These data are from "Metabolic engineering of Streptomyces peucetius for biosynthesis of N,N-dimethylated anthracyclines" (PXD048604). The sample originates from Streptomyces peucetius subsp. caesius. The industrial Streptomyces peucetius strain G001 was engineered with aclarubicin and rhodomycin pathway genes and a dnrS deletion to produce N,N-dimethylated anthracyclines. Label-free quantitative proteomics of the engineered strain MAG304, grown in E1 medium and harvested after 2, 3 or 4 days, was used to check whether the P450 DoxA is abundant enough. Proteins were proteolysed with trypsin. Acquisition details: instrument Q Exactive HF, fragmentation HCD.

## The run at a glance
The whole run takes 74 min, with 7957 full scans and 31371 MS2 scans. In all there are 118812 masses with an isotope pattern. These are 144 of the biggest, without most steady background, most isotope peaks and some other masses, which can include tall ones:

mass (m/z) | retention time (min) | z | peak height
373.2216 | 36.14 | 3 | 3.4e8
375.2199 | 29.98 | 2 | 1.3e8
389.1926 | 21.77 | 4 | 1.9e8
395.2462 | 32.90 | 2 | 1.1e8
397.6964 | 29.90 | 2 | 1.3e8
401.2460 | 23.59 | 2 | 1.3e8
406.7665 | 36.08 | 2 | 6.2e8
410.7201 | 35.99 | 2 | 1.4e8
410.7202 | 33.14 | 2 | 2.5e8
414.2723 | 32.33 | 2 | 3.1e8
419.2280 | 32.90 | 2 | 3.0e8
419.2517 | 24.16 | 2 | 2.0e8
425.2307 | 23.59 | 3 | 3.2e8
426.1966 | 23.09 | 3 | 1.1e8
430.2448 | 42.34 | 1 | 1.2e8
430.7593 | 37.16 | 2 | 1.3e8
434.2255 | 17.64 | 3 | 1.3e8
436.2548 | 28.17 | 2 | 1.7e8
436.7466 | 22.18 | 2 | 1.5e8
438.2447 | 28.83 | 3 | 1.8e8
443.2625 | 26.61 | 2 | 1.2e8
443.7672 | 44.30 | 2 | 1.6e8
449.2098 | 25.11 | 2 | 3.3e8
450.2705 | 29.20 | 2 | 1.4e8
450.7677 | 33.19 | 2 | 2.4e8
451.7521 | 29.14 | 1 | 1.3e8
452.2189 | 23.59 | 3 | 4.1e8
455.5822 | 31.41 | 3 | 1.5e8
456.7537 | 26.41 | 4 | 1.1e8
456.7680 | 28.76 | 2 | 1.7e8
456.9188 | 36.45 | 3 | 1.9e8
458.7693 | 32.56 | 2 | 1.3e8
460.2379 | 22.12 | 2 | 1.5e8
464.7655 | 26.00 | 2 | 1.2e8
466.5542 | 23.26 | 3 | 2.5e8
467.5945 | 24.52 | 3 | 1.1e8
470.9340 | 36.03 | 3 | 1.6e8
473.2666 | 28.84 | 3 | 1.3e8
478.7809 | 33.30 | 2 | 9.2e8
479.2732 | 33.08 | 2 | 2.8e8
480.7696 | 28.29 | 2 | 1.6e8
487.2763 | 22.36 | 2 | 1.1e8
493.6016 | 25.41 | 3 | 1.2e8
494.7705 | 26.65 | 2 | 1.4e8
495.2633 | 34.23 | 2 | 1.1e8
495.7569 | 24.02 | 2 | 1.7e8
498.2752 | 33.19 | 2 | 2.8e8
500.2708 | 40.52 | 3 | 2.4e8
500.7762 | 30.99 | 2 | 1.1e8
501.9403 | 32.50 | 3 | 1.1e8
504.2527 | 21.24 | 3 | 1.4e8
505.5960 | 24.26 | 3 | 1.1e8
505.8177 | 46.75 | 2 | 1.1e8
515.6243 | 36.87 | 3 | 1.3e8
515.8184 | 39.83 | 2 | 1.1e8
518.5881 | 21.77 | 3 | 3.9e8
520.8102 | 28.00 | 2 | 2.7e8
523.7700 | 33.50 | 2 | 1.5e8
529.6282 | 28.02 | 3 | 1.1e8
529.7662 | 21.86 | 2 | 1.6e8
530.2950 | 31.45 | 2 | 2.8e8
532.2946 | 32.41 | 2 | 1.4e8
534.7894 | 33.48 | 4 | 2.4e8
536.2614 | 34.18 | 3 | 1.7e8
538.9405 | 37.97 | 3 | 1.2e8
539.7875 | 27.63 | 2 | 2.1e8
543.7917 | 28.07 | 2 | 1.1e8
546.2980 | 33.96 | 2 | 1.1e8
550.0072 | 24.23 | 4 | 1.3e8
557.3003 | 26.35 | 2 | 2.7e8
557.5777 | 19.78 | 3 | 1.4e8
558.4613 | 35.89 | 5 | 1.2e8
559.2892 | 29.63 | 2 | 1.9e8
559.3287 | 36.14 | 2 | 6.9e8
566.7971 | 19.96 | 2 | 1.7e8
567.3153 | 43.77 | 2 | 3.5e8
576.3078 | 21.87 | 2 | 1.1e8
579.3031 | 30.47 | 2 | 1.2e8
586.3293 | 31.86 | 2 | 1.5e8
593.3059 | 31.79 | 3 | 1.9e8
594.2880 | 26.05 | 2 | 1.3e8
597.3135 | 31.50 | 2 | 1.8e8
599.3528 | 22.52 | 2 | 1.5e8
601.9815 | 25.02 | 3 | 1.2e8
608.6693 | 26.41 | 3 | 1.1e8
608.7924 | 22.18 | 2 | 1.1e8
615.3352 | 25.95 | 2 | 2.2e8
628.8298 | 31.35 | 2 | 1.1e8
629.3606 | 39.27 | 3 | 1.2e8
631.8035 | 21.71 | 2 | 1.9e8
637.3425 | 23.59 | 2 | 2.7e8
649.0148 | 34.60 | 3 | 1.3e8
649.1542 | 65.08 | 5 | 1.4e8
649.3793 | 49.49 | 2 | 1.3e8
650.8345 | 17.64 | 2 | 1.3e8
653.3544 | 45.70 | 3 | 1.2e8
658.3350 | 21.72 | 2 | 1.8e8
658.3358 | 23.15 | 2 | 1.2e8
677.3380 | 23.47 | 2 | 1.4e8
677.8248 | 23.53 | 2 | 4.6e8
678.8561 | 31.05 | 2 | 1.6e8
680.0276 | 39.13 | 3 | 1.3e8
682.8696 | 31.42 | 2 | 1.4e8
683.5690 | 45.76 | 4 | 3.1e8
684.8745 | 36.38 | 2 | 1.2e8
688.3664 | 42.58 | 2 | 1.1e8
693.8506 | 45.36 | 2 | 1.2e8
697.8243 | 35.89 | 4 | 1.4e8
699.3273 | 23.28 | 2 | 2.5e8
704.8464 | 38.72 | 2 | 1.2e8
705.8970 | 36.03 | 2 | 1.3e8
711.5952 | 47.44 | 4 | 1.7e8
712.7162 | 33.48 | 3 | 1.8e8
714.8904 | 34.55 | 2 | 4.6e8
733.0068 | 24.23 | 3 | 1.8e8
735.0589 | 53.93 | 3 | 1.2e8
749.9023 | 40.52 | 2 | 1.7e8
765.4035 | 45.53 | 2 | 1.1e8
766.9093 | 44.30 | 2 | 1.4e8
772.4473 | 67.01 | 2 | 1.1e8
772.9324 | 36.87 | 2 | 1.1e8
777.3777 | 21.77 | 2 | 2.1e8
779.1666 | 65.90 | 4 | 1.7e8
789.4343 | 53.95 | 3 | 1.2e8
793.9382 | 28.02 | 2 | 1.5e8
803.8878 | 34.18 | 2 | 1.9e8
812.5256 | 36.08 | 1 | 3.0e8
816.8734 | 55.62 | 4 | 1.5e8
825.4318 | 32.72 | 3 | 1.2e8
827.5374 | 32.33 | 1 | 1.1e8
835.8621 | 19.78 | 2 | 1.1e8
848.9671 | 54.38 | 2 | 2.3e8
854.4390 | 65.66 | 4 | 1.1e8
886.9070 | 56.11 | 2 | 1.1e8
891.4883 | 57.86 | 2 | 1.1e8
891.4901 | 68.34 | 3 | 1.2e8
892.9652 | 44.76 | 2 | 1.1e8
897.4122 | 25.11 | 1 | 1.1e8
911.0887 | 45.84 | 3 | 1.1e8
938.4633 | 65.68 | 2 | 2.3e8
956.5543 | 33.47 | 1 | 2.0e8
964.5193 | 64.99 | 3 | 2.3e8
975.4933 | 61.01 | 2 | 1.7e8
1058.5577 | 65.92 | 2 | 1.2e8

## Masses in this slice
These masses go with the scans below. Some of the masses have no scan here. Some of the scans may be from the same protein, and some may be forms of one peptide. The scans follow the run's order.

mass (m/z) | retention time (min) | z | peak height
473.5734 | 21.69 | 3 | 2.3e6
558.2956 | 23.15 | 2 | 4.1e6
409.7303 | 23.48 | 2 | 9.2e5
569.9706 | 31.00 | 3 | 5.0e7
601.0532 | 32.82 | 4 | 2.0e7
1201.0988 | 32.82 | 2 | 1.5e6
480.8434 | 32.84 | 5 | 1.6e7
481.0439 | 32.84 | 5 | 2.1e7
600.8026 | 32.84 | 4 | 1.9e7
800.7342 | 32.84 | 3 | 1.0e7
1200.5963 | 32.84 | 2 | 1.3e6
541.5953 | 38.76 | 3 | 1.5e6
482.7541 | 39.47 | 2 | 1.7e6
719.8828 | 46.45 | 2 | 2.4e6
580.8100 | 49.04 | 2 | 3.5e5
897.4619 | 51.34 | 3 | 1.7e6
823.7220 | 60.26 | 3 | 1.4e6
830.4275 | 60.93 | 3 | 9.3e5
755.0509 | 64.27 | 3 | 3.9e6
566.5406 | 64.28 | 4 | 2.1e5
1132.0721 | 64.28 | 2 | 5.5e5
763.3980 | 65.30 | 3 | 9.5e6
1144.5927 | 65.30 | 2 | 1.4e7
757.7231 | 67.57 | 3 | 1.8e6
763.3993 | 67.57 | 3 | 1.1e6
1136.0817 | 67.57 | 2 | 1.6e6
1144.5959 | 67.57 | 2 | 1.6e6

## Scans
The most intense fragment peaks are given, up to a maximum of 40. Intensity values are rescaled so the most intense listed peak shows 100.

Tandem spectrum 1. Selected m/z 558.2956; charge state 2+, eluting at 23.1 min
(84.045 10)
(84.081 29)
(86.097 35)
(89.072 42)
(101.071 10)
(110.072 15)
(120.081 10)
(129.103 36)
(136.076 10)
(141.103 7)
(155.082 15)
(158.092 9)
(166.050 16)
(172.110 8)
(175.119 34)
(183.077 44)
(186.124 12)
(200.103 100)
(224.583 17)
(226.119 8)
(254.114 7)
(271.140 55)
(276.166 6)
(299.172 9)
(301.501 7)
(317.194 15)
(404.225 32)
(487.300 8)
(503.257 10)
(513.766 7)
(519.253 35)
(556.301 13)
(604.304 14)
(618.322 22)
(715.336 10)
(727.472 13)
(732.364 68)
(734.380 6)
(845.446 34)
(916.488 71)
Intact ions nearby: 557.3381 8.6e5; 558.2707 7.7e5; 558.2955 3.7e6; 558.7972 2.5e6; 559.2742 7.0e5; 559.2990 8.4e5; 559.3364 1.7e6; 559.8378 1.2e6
Explained peaks: 84.045 is imm Q-NH3, 86.097 is imm L/I, 101.071 is imm Q, 158.092 is y1-NH3, 172.110 is a2, 175.119 is y1, 183.077 is b2-NH3, 200.103 is b2, 254.114 is b3-NH3, 271.140 is b3, 276.166 is y2, 299.172 is int ALN, 404.225 is y3, 513.766 is y9-H2O^2, 519.253 is y4, 618.322 is y5, 715.336 is y6-NH3, 732.364 is y6, 845.446 is y7, 916.488 is y8
Putative peptide: AQALNVDQTR
Probability: 99%

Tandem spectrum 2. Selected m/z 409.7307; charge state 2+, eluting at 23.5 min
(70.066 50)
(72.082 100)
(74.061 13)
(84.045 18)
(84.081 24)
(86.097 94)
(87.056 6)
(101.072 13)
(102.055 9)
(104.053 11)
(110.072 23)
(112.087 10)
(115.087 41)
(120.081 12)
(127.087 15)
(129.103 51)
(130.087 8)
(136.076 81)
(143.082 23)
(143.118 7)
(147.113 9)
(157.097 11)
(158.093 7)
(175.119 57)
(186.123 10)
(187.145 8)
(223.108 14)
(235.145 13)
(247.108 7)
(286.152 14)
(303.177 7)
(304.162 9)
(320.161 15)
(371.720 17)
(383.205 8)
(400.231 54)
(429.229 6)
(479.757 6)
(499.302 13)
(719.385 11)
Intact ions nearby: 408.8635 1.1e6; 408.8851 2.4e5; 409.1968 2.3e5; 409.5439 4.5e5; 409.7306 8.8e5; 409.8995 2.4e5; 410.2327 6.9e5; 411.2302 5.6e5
Explained peaks: 70.066 is imm P, 72.082 is imm V, 84.045 is imm Q-NH3, 101.072 is imm Q, 112.087 is imm R-NH3, 129.103 is a2, 136.076 is imm Y, 157.097 is b2, 158.093 is y1-NH3, 175.119 is y1, 286.152 is y2-NH3, 303.177 is y2, 320.161 is b3, 383.205 is y3-NH3, 400.231 is y3, 499.302 is y4, 719.385 is y6
Putative peptide: VGYVPQR
Probability: 99%
Source protein: Metal ABC transporter ATP-binding protein (OGH68_11370, A0ABY6I7S2)

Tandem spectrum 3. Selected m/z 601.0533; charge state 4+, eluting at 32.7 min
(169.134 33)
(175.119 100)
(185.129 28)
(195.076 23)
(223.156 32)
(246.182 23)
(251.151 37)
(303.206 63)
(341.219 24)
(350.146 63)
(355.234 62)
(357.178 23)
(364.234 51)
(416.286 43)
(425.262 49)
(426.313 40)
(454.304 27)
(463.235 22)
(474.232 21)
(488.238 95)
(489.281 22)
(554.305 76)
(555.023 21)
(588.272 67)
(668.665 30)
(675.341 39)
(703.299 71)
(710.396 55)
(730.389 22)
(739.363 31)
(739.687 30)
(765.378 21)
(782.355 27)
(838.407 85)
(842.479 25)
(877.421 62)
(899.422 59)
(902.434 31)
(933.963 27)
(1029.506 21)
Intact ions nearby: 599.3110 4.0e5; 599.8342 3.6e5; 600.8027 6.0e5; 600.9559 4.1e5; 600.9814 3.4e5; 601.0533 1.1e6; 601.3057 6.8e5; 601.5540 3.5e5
Explained peaks: 175.119 is y1, 185.129 is b2, 350.146 is int PDH, 425.262 is y3, 554.305 is y4, 668.665 is y18^3, 710.396 is y6, 739.363 is y20^3, 765.378 is y14^2, 877.421 is y16^2, 933.963 is y17^2, 1029.506 is b10
Putative peptide: AIPDHISHGTRADGFDGVEHLR selected as M+1
Probability: 90%

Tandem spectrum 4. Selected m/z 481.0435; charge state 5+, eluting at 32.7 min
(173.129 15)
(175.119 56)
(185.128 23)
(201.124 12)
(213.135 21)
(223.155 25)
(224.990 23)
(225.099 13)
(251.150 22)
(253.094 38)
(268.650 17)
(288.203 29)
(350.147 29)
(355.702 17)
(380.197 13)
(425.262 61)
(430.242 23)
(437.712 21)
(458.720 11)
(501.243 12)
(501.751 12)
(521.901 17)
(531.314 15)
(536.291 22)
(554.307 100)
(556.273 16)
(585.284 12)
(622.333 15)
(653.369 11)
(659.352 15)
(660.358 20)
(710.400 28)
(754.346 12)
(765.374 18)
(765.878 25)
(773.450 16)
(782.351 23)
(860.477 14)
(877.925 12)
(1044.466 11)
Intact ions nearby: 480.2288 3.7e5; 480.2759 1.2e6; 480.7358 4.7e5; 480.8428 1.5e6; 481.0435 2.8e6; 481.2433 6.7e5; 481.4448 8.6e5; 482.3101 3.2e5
Explained peaks: 173.129 is int IS-CO, 175.119 is y1, 185.128 is b2, 201.124 is int IS, 213.135 is y3^2, 223.155 is int HI-CO, 225.099 is int SH, 251.150 is int HI, 253.094 is int DH, 268.650 is y4-H2O^2, 288.203 is y2, 350.147 is int PDH, 355.702 is y6^2, 425.262 is y3, 536.291 is y4-H2O, 554.307 is y4, 556.273 is y15^3, 585.284 is y16^3, 653.369 is y5, 710.400 is y6, 765.374 is y14^2, 765.878 is y14^2 isotope
Putative peptide: AIPDHISHGTRADGFDGVEHLR selected as M+1
Probability: 90%

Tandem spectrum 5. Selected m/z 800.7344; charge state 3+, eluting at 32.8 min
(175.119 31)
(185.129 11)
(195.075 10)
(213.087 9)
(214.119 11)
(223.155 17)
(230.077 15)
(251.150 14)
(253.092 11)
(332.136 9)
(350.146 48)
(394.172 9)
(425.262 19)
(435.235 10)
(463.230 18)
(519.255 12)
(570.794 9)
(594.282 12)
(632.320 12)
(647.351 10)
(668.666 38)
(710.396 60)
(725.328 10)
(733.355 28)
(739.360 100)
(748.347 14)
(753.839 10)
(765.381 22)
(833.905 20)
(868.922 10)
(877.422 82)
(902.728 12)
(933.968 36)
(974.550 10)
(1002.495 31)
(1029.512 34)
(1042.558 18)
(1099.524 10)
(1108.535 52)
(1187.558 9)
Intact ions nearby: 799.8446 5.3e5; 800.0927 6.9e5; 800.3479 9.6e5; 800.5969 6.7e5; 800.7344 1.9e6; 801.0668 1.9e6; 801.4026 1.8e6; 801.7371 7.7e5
Explained peaks: 175.119 is y1, 185.129 is b2, 213.087 is int PD, 223.155 is int HI-CO, 251.150 is int HI, 253.092 is int DH, 350.146 is int PDH, 425.262 is y3, 463.230 is int IPDH, 647.351 is b6, 710.396 is y6, 739.360 is y20^3, 765.381 is y14^2, 833.905 is y15^2, 877.422 is y16^2, 933.968 is y17^2, 1002.495 is y18^2, 1029.512 is b10, 1099.524 is y20-H2O^2, 1108.535 is y20^2
Putative peptide: AIPDHISHGTRADGFDGVEHLR
Probability: 90%

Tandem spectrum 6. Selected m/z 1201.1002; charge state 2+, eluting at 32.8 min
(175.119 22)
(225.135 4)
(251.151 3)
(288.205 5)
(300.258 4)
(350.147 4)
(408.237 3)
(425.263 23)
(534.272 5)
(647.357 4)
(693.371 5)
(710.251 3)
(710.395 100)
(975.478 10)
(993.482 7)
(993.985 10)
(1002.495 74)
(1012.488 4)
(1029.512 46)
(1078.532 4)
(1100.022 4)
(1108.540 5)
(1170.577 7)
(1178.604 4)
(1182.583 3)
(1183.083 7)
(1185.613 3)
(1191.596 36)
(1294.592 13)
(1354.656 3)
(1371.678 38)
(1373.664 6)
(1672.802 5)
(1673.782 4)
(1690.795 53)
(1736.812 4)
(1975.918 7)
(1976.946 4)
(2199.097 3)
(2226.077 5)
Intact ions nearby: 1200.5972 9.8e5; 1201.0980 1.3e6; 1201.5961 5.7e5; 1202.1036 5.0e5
Explained peaks: 175.119 is y1, 251.151 is int HI, 288.205 is y2, 350.147 is int PDH, 408.237 is y3-NH3, 425.263 is y3, 534.272 is b5, 647.357 is b6, 693.371 is y6-NH3, 710.395 is y6, 993.482 is y18-H2O^2, 993.985 is y18-NH3^2, 1002.495 is y18^2, 1012.488 is y9-NH3, 1029.512 is b10, 1100.022 is y20-NH3^2, 1108.540 is y20^2, 1185.613 is b11, 1191.596 is precursor-H2O^2, 1354.656 is b13-NH3, 1371.678 is b13, 1673.782 is b16-NH3, 1690.795 is b16, 1736.812 is y16-NH3, 1975.918 is b19, 2226.077 is b21
Putative peptide: AIPDHISHGTRADGFDGVEHLR selected as M+1
Probability: 99%

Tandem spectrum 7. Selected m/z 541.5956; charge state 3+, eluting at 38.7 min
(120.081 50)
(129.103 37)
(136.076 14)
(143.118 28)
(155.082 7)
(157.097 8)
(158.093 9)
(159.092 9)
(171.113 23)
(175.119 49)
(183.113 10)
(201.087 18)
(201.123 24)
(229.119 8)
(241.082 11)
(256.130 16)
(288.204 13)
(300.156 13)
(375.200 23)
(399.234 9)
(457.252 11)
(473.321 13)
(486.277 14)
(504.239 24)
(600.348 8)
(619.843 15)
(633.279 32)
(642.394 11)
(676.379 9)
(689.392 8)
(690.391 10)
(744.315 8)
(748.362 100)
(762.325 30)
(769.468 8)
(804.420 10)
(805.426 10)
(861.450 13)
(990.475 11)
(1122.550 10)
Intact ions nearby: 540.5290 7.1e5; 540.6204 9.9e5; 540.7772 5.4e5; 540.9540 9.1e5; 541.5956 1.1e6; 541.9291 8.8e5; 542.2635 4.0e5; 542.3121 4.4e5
Explained peaks: 120.081 is imm F, 158.093 is y1-NH3, 175.119 is y1, 201.087 is int EA, 201.123 is int DL-CO, 229.119 is int DL, 375.200 is y3, 399.234 is b3, 486.277 is b4, 504.239 is y4, 633.279 is y5, 744.315 is y6-H2O, 748.362 is b6, 762.325 is y6, 861.450 is b7, 990.475 is b8
Putative peptide: RLESFDLEEEAER
Probability: 99%

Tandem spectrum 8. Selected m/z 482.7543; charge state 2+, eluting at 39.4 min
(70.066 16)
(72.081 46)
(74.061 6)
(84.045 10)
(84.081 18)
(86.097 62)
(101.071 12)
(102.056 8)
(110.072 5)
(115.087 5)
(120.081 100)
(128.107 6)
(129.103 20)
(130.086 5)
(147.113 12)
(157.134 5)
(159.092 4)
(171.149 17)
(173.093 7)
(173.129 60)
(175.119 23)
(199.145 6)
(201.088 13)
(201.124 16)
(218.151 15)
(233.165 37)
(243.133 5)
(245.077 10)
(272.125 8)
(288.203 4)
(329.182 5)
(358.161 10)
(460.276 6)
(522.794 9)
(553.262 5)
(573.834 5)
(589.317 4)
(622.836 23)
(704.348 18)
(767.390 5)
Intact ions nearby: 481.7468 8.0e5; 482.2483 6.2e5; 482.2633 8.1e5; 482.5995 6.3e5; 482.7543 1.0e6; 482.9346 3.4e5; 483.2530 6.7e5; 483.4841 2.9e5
Explained peaks: 84.045 is imm E-H2O, 84.081 is imm K-NH3, 86.097 is imm L/I, 102.056 is imm E, 120.081 is imm F, 129.103 is y1-H2O, 130.086 is y1-NH3, 147.113 is y1, 173.093 is int EA-CO, 201.088 is int EA, 201.124 is y2-NH3, 218.151 is y2, 233.165 is a2, 243.133 is int EL, 245.077 is int DE, 329.182 is y3-H2O, 358.161 is int LDE, 460.276 is y4, 589.317 is y5, 704.348 is y6
Putative peptide: FLDELEAK
Probability: 99%

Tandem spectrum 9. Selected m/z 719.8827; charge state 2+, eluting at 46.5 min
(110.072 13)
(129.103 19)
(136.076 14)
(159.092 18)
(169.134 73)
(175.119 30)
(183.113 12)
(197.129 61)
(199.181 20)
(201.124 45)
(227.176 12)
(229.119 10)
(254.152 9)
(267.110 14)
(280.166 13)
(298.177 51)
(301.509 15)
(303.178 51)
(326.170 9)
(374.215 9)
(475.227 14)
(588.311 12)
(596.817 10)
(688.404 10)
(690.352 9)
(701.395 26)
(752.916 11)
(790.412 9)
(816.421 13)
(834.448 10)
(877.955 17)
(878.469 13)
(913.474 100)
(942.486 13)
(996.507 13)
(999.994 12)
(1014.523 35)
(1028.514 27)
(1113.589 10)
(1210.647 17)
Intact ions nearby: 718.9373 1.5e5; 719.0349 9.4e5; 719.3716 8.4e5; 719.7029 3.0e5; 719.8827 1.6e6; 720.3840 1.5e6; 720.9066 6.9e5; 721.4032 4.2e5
Explained peaks: 169.134 is int VP-CO, 175.119 is y1, 197.129 is int VP, 199.181 is int LL-CO, 201.124 is a2, 227.176 is int LL, 229.119 is b2, 298.177 is a3, 303.178 is y3, 326.170 is b3, 475.227 is y5, 588.311 is y6, 596.817 is y12-H2O^2, 701.395 is y7, 816.421 is y8, 913.474 is y9, 996.507 is y10-H2O, 1014.523 is y10, 1113.589 is y11, 1210.647 is y12
Putative peptide: EVPVTPDLLGN[Deamidated]GAR
Probability: 98%

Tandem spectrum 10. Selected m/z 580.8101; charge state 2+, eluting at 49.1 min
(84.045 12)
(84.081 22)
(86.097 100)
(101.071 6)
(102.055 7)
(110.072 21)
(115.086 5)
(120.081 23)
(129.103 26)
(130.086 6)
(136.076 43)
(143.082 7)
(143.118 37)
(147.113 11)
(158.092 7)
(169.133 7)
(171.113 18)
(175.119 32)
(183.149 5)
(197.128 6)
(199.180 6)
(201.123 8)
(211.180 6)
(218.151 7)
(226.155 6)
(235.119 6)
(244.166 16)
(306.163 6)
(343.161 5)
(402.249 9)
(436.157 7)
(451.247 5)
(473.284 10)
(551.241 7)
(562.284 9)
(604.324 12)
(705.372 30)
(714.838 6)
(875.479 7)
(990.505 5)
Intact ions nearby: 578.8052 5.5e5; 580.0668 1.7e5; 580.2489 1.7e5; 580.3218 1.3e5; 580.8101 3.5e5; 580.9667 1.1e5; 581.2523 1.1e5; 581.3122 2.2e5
Explained peaks: 86.097 is imm L/I, 143.118 is a2, 158.092 is y1-NH3, 171.113 is b2, 175.119 is y1, 343.161 is b4, 402.249 is y4, 473.284 is y5, 604.324 is y6, 705.372 is y7, 875.479 is y9, 990.505 is y10
Putative peptide: GLDGLTMAGLGR
Probability: 99%

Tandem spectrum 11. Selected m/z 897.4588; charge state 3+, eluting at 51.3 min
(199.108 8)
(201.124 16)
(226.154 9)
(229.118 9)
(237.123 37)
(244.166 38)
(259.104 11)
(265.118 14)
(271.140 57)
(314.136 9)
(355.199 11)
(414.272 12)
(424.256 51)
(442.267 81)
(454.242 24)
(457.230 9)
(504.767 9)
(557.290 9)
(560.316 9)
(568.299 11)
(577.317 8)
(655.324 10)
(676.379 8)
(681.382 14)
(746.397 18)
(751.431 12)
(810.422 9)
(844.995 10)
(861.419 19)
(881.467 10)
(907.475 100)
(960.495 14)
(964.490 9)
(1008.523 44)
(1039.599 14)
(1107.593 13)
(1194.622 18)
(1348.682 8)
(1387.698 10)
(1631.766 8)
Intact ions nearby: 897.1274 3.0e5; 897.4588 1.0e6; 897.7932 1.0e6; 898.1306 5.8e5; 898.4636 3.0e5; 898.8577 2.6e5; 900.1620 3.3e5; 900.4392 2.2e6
Explained peaks: 271.140 is b3, 560.316 is y6, 746.397 is y7, 861.419 is y8, 960.495 is y9, 1387.698 is y13, 1631.766 is y15
Putative peptide: NGVLPQTLHVDEPTTQVDWTAGGVR
Probability: 90%
Probable co-eluting peptide: TYGQAVEKLETGAFSVTPELAQHGR/3 at m/z 897.12, with 265.118 is b2, 568.299 is y5, 681.382 is y6, 810.422 is y7, 907.475 is y8, 1008.523 is y9, 1107.593 is y10, 1194.622 is y11, 1348.682 is b13

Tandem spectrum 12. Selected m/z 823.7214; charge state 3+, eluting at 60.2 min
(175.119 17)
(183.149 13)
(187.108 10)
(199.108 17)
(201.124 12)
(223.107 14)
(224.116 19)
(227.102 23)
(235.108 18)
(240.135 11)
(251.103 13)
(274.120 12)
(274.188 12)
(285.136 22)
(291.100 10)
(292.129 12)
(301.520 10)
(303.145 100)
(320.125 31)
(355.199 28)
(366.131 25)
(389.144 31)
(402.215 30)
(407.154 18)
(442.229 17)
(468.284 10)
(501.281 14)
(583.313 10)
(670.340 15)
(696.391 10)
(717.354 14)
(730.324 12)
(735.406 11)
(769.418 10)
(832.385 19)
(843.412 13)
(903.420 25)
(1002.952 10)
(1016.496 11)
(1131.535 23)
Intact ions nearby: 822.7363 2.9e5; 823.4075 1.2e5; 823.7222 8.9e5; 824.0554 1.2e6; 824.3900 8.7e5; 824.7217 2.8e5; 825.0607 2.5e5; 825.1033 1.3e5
Explained peaks: 187.108 is int VS, 199.108 is int PE-CO, 223.107 is int SY-CO, 227.102 is int PE, 235.108 is int FS, 251.103 is int SY, 285.136 is y2-H2O, 292.129 is a3, 303.145 is y2, 320.125 is b3, 355.199 is int PEK, 366.131 is int SYD, 389.144 is b4-H2O, 402.215 is y3, 407.154 is b4, 442.229 is int SPEK, 468.284 is int PEKI, 501.281 is y4, 583.313 is int PEKID, 696.391 is int PEKIDL, 717.354 is y6, 832.385 is y7, 843.412 is y15^2, 903.420 is y8, 1016.496 is y9, 1131.535 is y10
Putative peptide: DGFSYDVSPEKIDLADTDVVFH
Probability: 99%

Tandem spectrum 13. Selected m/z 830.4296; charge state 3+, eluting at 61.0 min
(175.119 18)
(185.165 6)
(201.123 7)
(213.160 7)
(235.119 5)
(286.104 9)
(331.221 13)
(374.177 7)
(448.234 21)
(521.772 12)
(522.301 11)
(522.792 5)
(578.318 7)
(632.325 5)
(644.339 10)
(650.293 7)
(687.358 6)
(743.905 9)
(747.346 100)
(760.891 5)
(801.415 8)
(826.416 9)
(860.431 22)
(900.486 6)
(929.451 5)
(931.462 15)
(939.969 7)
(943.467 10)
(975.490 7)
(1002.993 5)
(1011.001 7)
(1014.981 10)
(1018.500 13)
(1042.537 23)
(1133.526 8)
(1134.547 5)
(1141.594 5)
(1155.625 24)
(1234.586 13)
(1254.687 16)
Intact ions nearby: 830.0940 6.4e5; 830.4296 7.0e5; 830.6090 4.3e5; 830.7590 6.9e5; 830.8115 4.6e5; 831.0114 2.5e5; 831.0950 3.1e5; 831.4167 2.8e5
Explained peaks: 175.119 is y1, 185.165 is int VL-CO, 201.123 is int VT, 213.160 is int VL, 374.177 is y7^2, 448.234 is y4, 521.772 is b9^2, 578.318 is b10^2, 650.293 is y6, 747.346 is y7, 860.431 is y8, 931.462 is y9, 943.467 is b8, 1018.500 is y10, 1042.537 is b9, 1133.526 is y11, 1155.625 is b10, 1254.687 is b11
Putative peptide: IC[Carbamidomethyl]GLDRIDVLVTDSALPSDMAAR selected as M+1
Probability: 99%

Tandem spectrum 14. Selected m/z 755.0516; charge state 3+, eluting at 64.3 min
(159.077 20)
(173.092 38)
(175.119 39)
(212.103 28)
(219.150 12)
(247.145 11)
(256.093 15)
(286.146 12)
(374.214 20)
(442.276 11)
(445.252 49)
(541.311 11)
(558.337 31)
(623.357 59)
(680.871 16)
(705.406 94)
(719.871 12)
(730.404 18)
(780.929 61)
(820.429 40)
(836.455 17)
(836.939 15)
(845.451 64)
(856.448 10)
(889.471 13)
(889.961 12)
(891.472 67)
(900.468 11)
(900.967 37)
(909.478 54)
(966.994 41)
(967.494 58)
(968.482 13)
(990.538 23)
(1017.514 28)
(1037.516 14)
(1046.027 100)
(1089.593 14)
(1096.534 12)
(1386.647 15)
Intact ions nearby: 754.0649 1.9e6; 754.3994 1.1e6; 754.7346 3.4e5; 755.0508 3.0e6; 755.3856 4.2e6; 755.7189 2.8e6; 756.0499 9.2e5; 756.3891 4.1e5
Explained peaks: 159.077 is int TG, 173.092 is b2, 175.119 is y1, 212.103 is b3-H2O, 374.214 is y3, 445.252 is y4, 541.311 is y5-NH3, 558.337 is y5, 623.357 is y11^2, 680.871 is y12^2, 705.406 is y6, 730.404 is y13^2, 780.929 is y14^2, 820.429 is y7, 836.939 is y15-NH3^2, 845.451 is y15^2, 891.472 is y8, 900.468 is y16-H2O^2, 900.967 is y16-NH3^2, 909.478 is y16^2, 966.994 is y17^2, 967.494 is y17^2 isotope, 990.538 is y9, 1017.514 is y18^2, 1037.516 is y19-NH3^2, 1046.027 is y19^2
Putative peptide: ATGTDQETVDRVVADFLAAQR
Probability: 99%

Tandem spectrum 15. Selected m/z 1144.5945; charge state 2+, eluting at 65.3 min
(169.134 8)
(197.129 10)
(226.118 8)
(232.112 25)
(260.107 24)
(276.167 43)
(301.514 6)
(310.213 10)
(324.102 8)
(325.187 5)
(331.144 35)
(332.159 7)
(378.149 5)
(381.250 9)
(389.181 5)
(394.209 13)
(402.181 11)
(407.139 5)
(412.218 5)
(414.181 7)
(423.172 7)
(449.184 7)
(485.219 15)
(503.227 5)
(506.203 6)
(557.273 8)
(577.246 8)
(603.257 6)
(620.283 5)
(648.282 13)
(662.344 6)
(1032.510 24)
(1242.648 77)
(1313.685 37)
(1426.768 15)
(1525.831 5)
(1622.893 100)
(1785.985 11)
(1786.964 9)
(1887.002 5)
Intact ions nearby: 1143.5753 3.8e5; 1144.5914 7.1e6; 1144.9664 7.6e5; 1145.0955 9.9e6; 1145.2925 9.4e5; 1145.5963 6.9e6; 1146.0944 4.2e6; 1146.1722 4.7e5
Explained peaks: 169.134 is int PV-CO, 197.129 is int PV, 232.112 is a2, 260.107 is b2, 276.167 is y2, 310.213 is int PVL, 331.144 is b3, 381.250 is int PVLA, 402.181 is b4, 485.219 is b5-H2O, 503.227 is b5, 648.282 is b6-H2O, 662.344 is y6, 1032.510 is y9, 1242.648 is y11, 1313.685 is y12, 1426.768 is y13, 1525.831 is y14, 1622.893 is y15, 1887.002 is y17
Putative peptide: C[Carbamidomethyl]VAATYPVLAPLPSWGLTDTR
Probability: 99%

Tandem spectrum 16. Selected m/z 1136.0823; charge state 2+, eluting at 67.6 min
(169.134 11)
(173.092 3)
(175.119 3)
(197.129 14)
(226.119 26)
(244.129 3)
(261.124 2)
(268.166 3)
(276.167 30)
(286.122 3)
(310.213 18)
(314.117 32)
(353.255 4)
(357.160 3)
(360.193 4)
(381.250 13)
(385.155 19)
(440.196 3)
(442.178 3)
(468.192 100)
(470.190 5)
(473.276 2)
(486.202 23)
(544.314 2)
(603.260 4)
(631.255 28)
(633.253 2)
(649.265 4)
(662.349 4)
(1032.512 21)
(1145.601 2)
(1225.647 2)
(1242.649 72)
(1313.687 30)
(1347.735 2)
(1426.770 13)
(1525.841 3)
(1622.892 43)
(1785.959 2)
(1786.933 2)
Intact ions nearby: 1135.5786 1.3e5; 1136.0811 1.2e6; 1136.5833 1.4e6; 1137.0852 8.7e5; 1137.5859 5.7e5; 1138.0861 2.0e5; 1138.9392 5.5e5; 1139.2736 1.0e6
Against scan 15, this peptide measures about 17.02 Da lighter. The peaks in common include that scan's y2, y6, y9, y11, y12, y13, y14 and y15. Shifted by that mass: that scan's b3 to 314.117, b4 to 385.155, b5 to 486.202.
Explained peaks: 169.134 is int PV-CO, 173.092 is int AT, 175.119 is y1, 197.129 is int PV, 226.119 is int AAT-H2O, 244.129 is int AAT, 261.124 is int YP, 276.167 is y2, 286.122 is a3, 310.213 is int PVL, 314.117 is b3, 357.160 is a4, 360.193 is int YPV, 381.250 is int PVLA, 385.155 is b4, 468.192 is b5-H2O, 473.276 is int YPVL, 486.202 is b5, 631.255 is b6-H2O, 649.265 is b6, 662.349 is y6, 1032.512 is y9, 1145.601 is y10, 1242.649 is y11, 1313.687 is y12, 1426.770 is y13, 1525.841 is y14, 1622.892 is y15, 1785.959 is y16
Putative peptide: C[Pyro-carbamidomethyl]VAATYPVLAPLPSWGLTDTR
Probability: 70%

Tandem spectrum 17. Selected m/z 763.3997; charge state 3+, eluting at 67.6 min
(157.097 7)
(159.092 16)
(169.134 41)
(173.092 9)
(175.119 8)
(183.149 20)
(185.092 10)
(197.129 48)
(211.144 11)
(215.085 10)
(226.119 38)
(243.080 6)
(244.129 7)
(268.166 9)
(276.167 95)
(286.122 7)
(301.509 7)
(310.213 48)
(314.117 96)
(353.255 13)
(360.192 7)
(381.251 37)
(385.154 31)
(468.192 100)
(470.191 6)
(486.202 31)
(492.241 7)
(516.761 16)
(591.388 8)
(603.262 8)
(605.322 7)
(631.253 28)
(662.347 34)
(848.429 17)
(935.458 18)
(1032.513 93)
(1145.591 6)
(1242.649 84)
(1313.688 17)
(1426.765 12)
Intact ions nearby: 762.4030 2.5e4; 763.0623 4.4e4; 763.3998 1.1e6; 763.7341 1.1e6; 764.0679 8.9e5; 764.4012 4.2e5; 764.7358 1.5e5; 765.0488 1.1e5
Same neutral mass as scan 15, at another charge, but 2 min later. The peaks in common include that scan's y2, y6, y9, y11, y12 and y13.
Explained peaks: 157.097 is int PS-CO, 159.092 is imm W, 169.134 is int PV-CO, 173.092 is int AT, 175.119 is y1, 183.149 is int PL-CO, 185.092 is int PS, 197.129 is int PV, 211.144 is int PL, 226.119 is int AAT-H2O, 244.129 is int AAT, 276.167 is y2, 310.213 is int PVL, 360.192 is int YPV, 381.251 is int PVLA, 492.241 is y4, 516.761 is y9^2, 591.388 is int PVLAPL, 605.322 is y5, 662.347 is y6, 848.429 is y7, 935.458 is y8, 1032.513 is y9, 1145.591 is y10, 1242.649 is y11, 1313.688 is y12, 1426.765 is y13
Putative peptide: C[Carbamidomethyl]VAATYPVLAPLPSWGLTDTR
Probability: 99%

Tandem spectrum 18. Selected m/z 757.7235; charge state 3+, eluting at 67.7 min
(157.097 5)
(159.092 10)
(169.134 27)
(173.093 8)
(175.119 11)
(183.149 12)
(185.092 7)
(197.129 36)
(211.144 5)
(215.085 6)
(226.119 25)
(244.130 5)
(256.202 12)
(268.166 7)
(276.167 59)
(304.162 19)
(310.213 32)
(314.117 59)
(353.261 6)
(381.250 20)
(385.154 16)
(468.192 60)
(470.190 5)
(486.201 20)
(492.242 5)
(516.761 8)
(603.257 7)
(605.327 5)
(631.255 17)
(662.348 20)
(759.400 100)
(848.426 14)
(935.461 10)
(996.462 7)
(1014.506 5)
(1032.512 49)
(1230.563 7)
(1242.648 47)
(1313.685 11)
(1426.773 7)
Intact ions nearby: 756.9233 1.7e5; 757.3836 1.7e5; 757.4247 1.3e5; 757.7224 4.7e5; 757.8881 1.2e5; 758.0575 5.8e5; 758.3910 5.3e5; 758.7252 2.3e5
Relative to scan 15, the neutral mass is about 17.03 Da lighter. Shared peaks include scan 15's y2, y6, y9, y11, y12 and y13. Shifted by that mass: scan 15's b3 to 314.117, b4 to 385.154, b5 to 486.201.
Explained peaks: 157.097 is int PS-CO, 159.092 is imm W, 169.134 is int PV-CO, 173.093 is int AT, 175.119 is y1, 183.149 is int PL-CO, 185.092 is int PS, 197.129 is int PV, 211.144 is int PL, 215.085 is a2, 226.119 is int AAT-H2O, 244.130 is int AAT, 276.167 is y2, 310.213 is int PVL, 314.117 is b3, 381.250 is int PVLA, 385.154 is b4, 468.192 is b5-H2O, 486.201 is b5, 492.242 is y4, 516.761 is y9^2, 605.327 is y5, 631.255 is b6-H2O, 662.348 is y6, 848.426 is y7, 935.461 is y8, 1014.506 is y9-H2O, 1032.512 is y9, 1242.648 is y11, 1313.685 is y12, 1426.773 is y13
Putative peptide: C[Pyro-carbamidomethyl]VAATYPVLAPLPSWGLTDTR
Probability: 70%

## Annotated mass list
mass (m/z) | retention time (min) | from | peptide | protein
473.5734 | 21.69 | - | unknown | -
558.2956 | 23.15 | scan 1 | AQALNVDQTR | -
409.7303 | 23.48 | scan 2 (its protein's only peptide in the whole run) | VGYVPQR | Metal ABC transporter ATP-binding protein (A0ABY6I7S2) (rests on one peptide)
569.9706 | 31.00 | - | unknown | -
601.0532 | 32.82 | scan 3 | AIPDHISHGTRADGFDGVEHLR selected as M+1 | -
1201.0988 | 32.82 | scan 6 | AIPDHISHGTRADGFDGVEHLR selected as M+1 | -
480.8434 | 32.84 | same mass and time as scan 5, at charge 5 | AIPDHISHGTRADGFDGVEHLR | -
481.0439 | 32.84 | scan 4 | AIPDHISHGTRADGFDGVEHLR selected as M+1 | -
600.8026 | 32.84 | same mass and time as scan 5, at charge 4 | AIPDHISHGTRADGFDGVEHLR | -
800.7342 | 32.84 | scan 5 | AIPDHISHGTRADGFDGVEHLR | -
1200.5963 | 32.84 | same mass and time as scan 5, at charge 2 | AIPDHISHGTRADGFDGVEHLR | -
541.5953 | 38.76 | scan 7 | RLESFDLEEEAER | -
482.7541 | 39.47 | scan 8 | FLDELEAK | -
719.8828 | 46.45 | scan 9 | EVPVTPDLLGN[Deamidated]GAR | -
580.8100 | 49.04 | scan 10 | GLDGLTMAGLGR | -
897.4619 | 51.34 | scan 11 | NGVLPQTLHVDEPTTQVDWTAGGVR | -
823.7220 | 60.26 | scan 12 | DGFSYDVSPEKIDLADTDVVFH | -
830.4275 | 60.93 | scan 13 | IC[Carbamidomethyl]GLDRIDVLVTDSALPSDMAAR selected as M+1 | -
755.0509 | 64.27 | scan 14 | ATGTDQETVDRVVADFLAAQR | -
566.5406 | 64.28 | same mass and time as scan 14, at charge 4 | ATGTDQETVDRVVADFLAAQR | -
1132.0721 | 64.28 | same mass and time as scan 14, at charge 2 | ATGTDQETVDRVVADFLAAQR | -
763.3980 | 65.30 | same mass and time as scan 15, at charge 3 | C[Carbamidomethyl]VAATYPVLAPLPSWGLTDTR | -
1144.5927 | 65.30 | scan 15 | C[Carbamidomethyl]VAATYPVLAPLPSWGLTDTR | -
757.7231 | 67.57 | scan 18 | C[Pyro-carbamidomethyl]VAATYPVLAPLPSWGLTDTR (uncertain) | -
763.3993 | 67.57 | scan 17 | C[Carbamidomethyl]VAATYPVLAPLPSWGLTDTR | -
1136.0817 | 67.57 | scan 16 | C[Pyro-carbamidomethyl]VAATYPVLAPLPSWGLTDTR (uncertain) | -
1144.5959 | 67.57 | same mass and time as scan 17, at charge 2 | C[Carbamidomethyl]VAATYPVLAPLPSWGLTDTR | -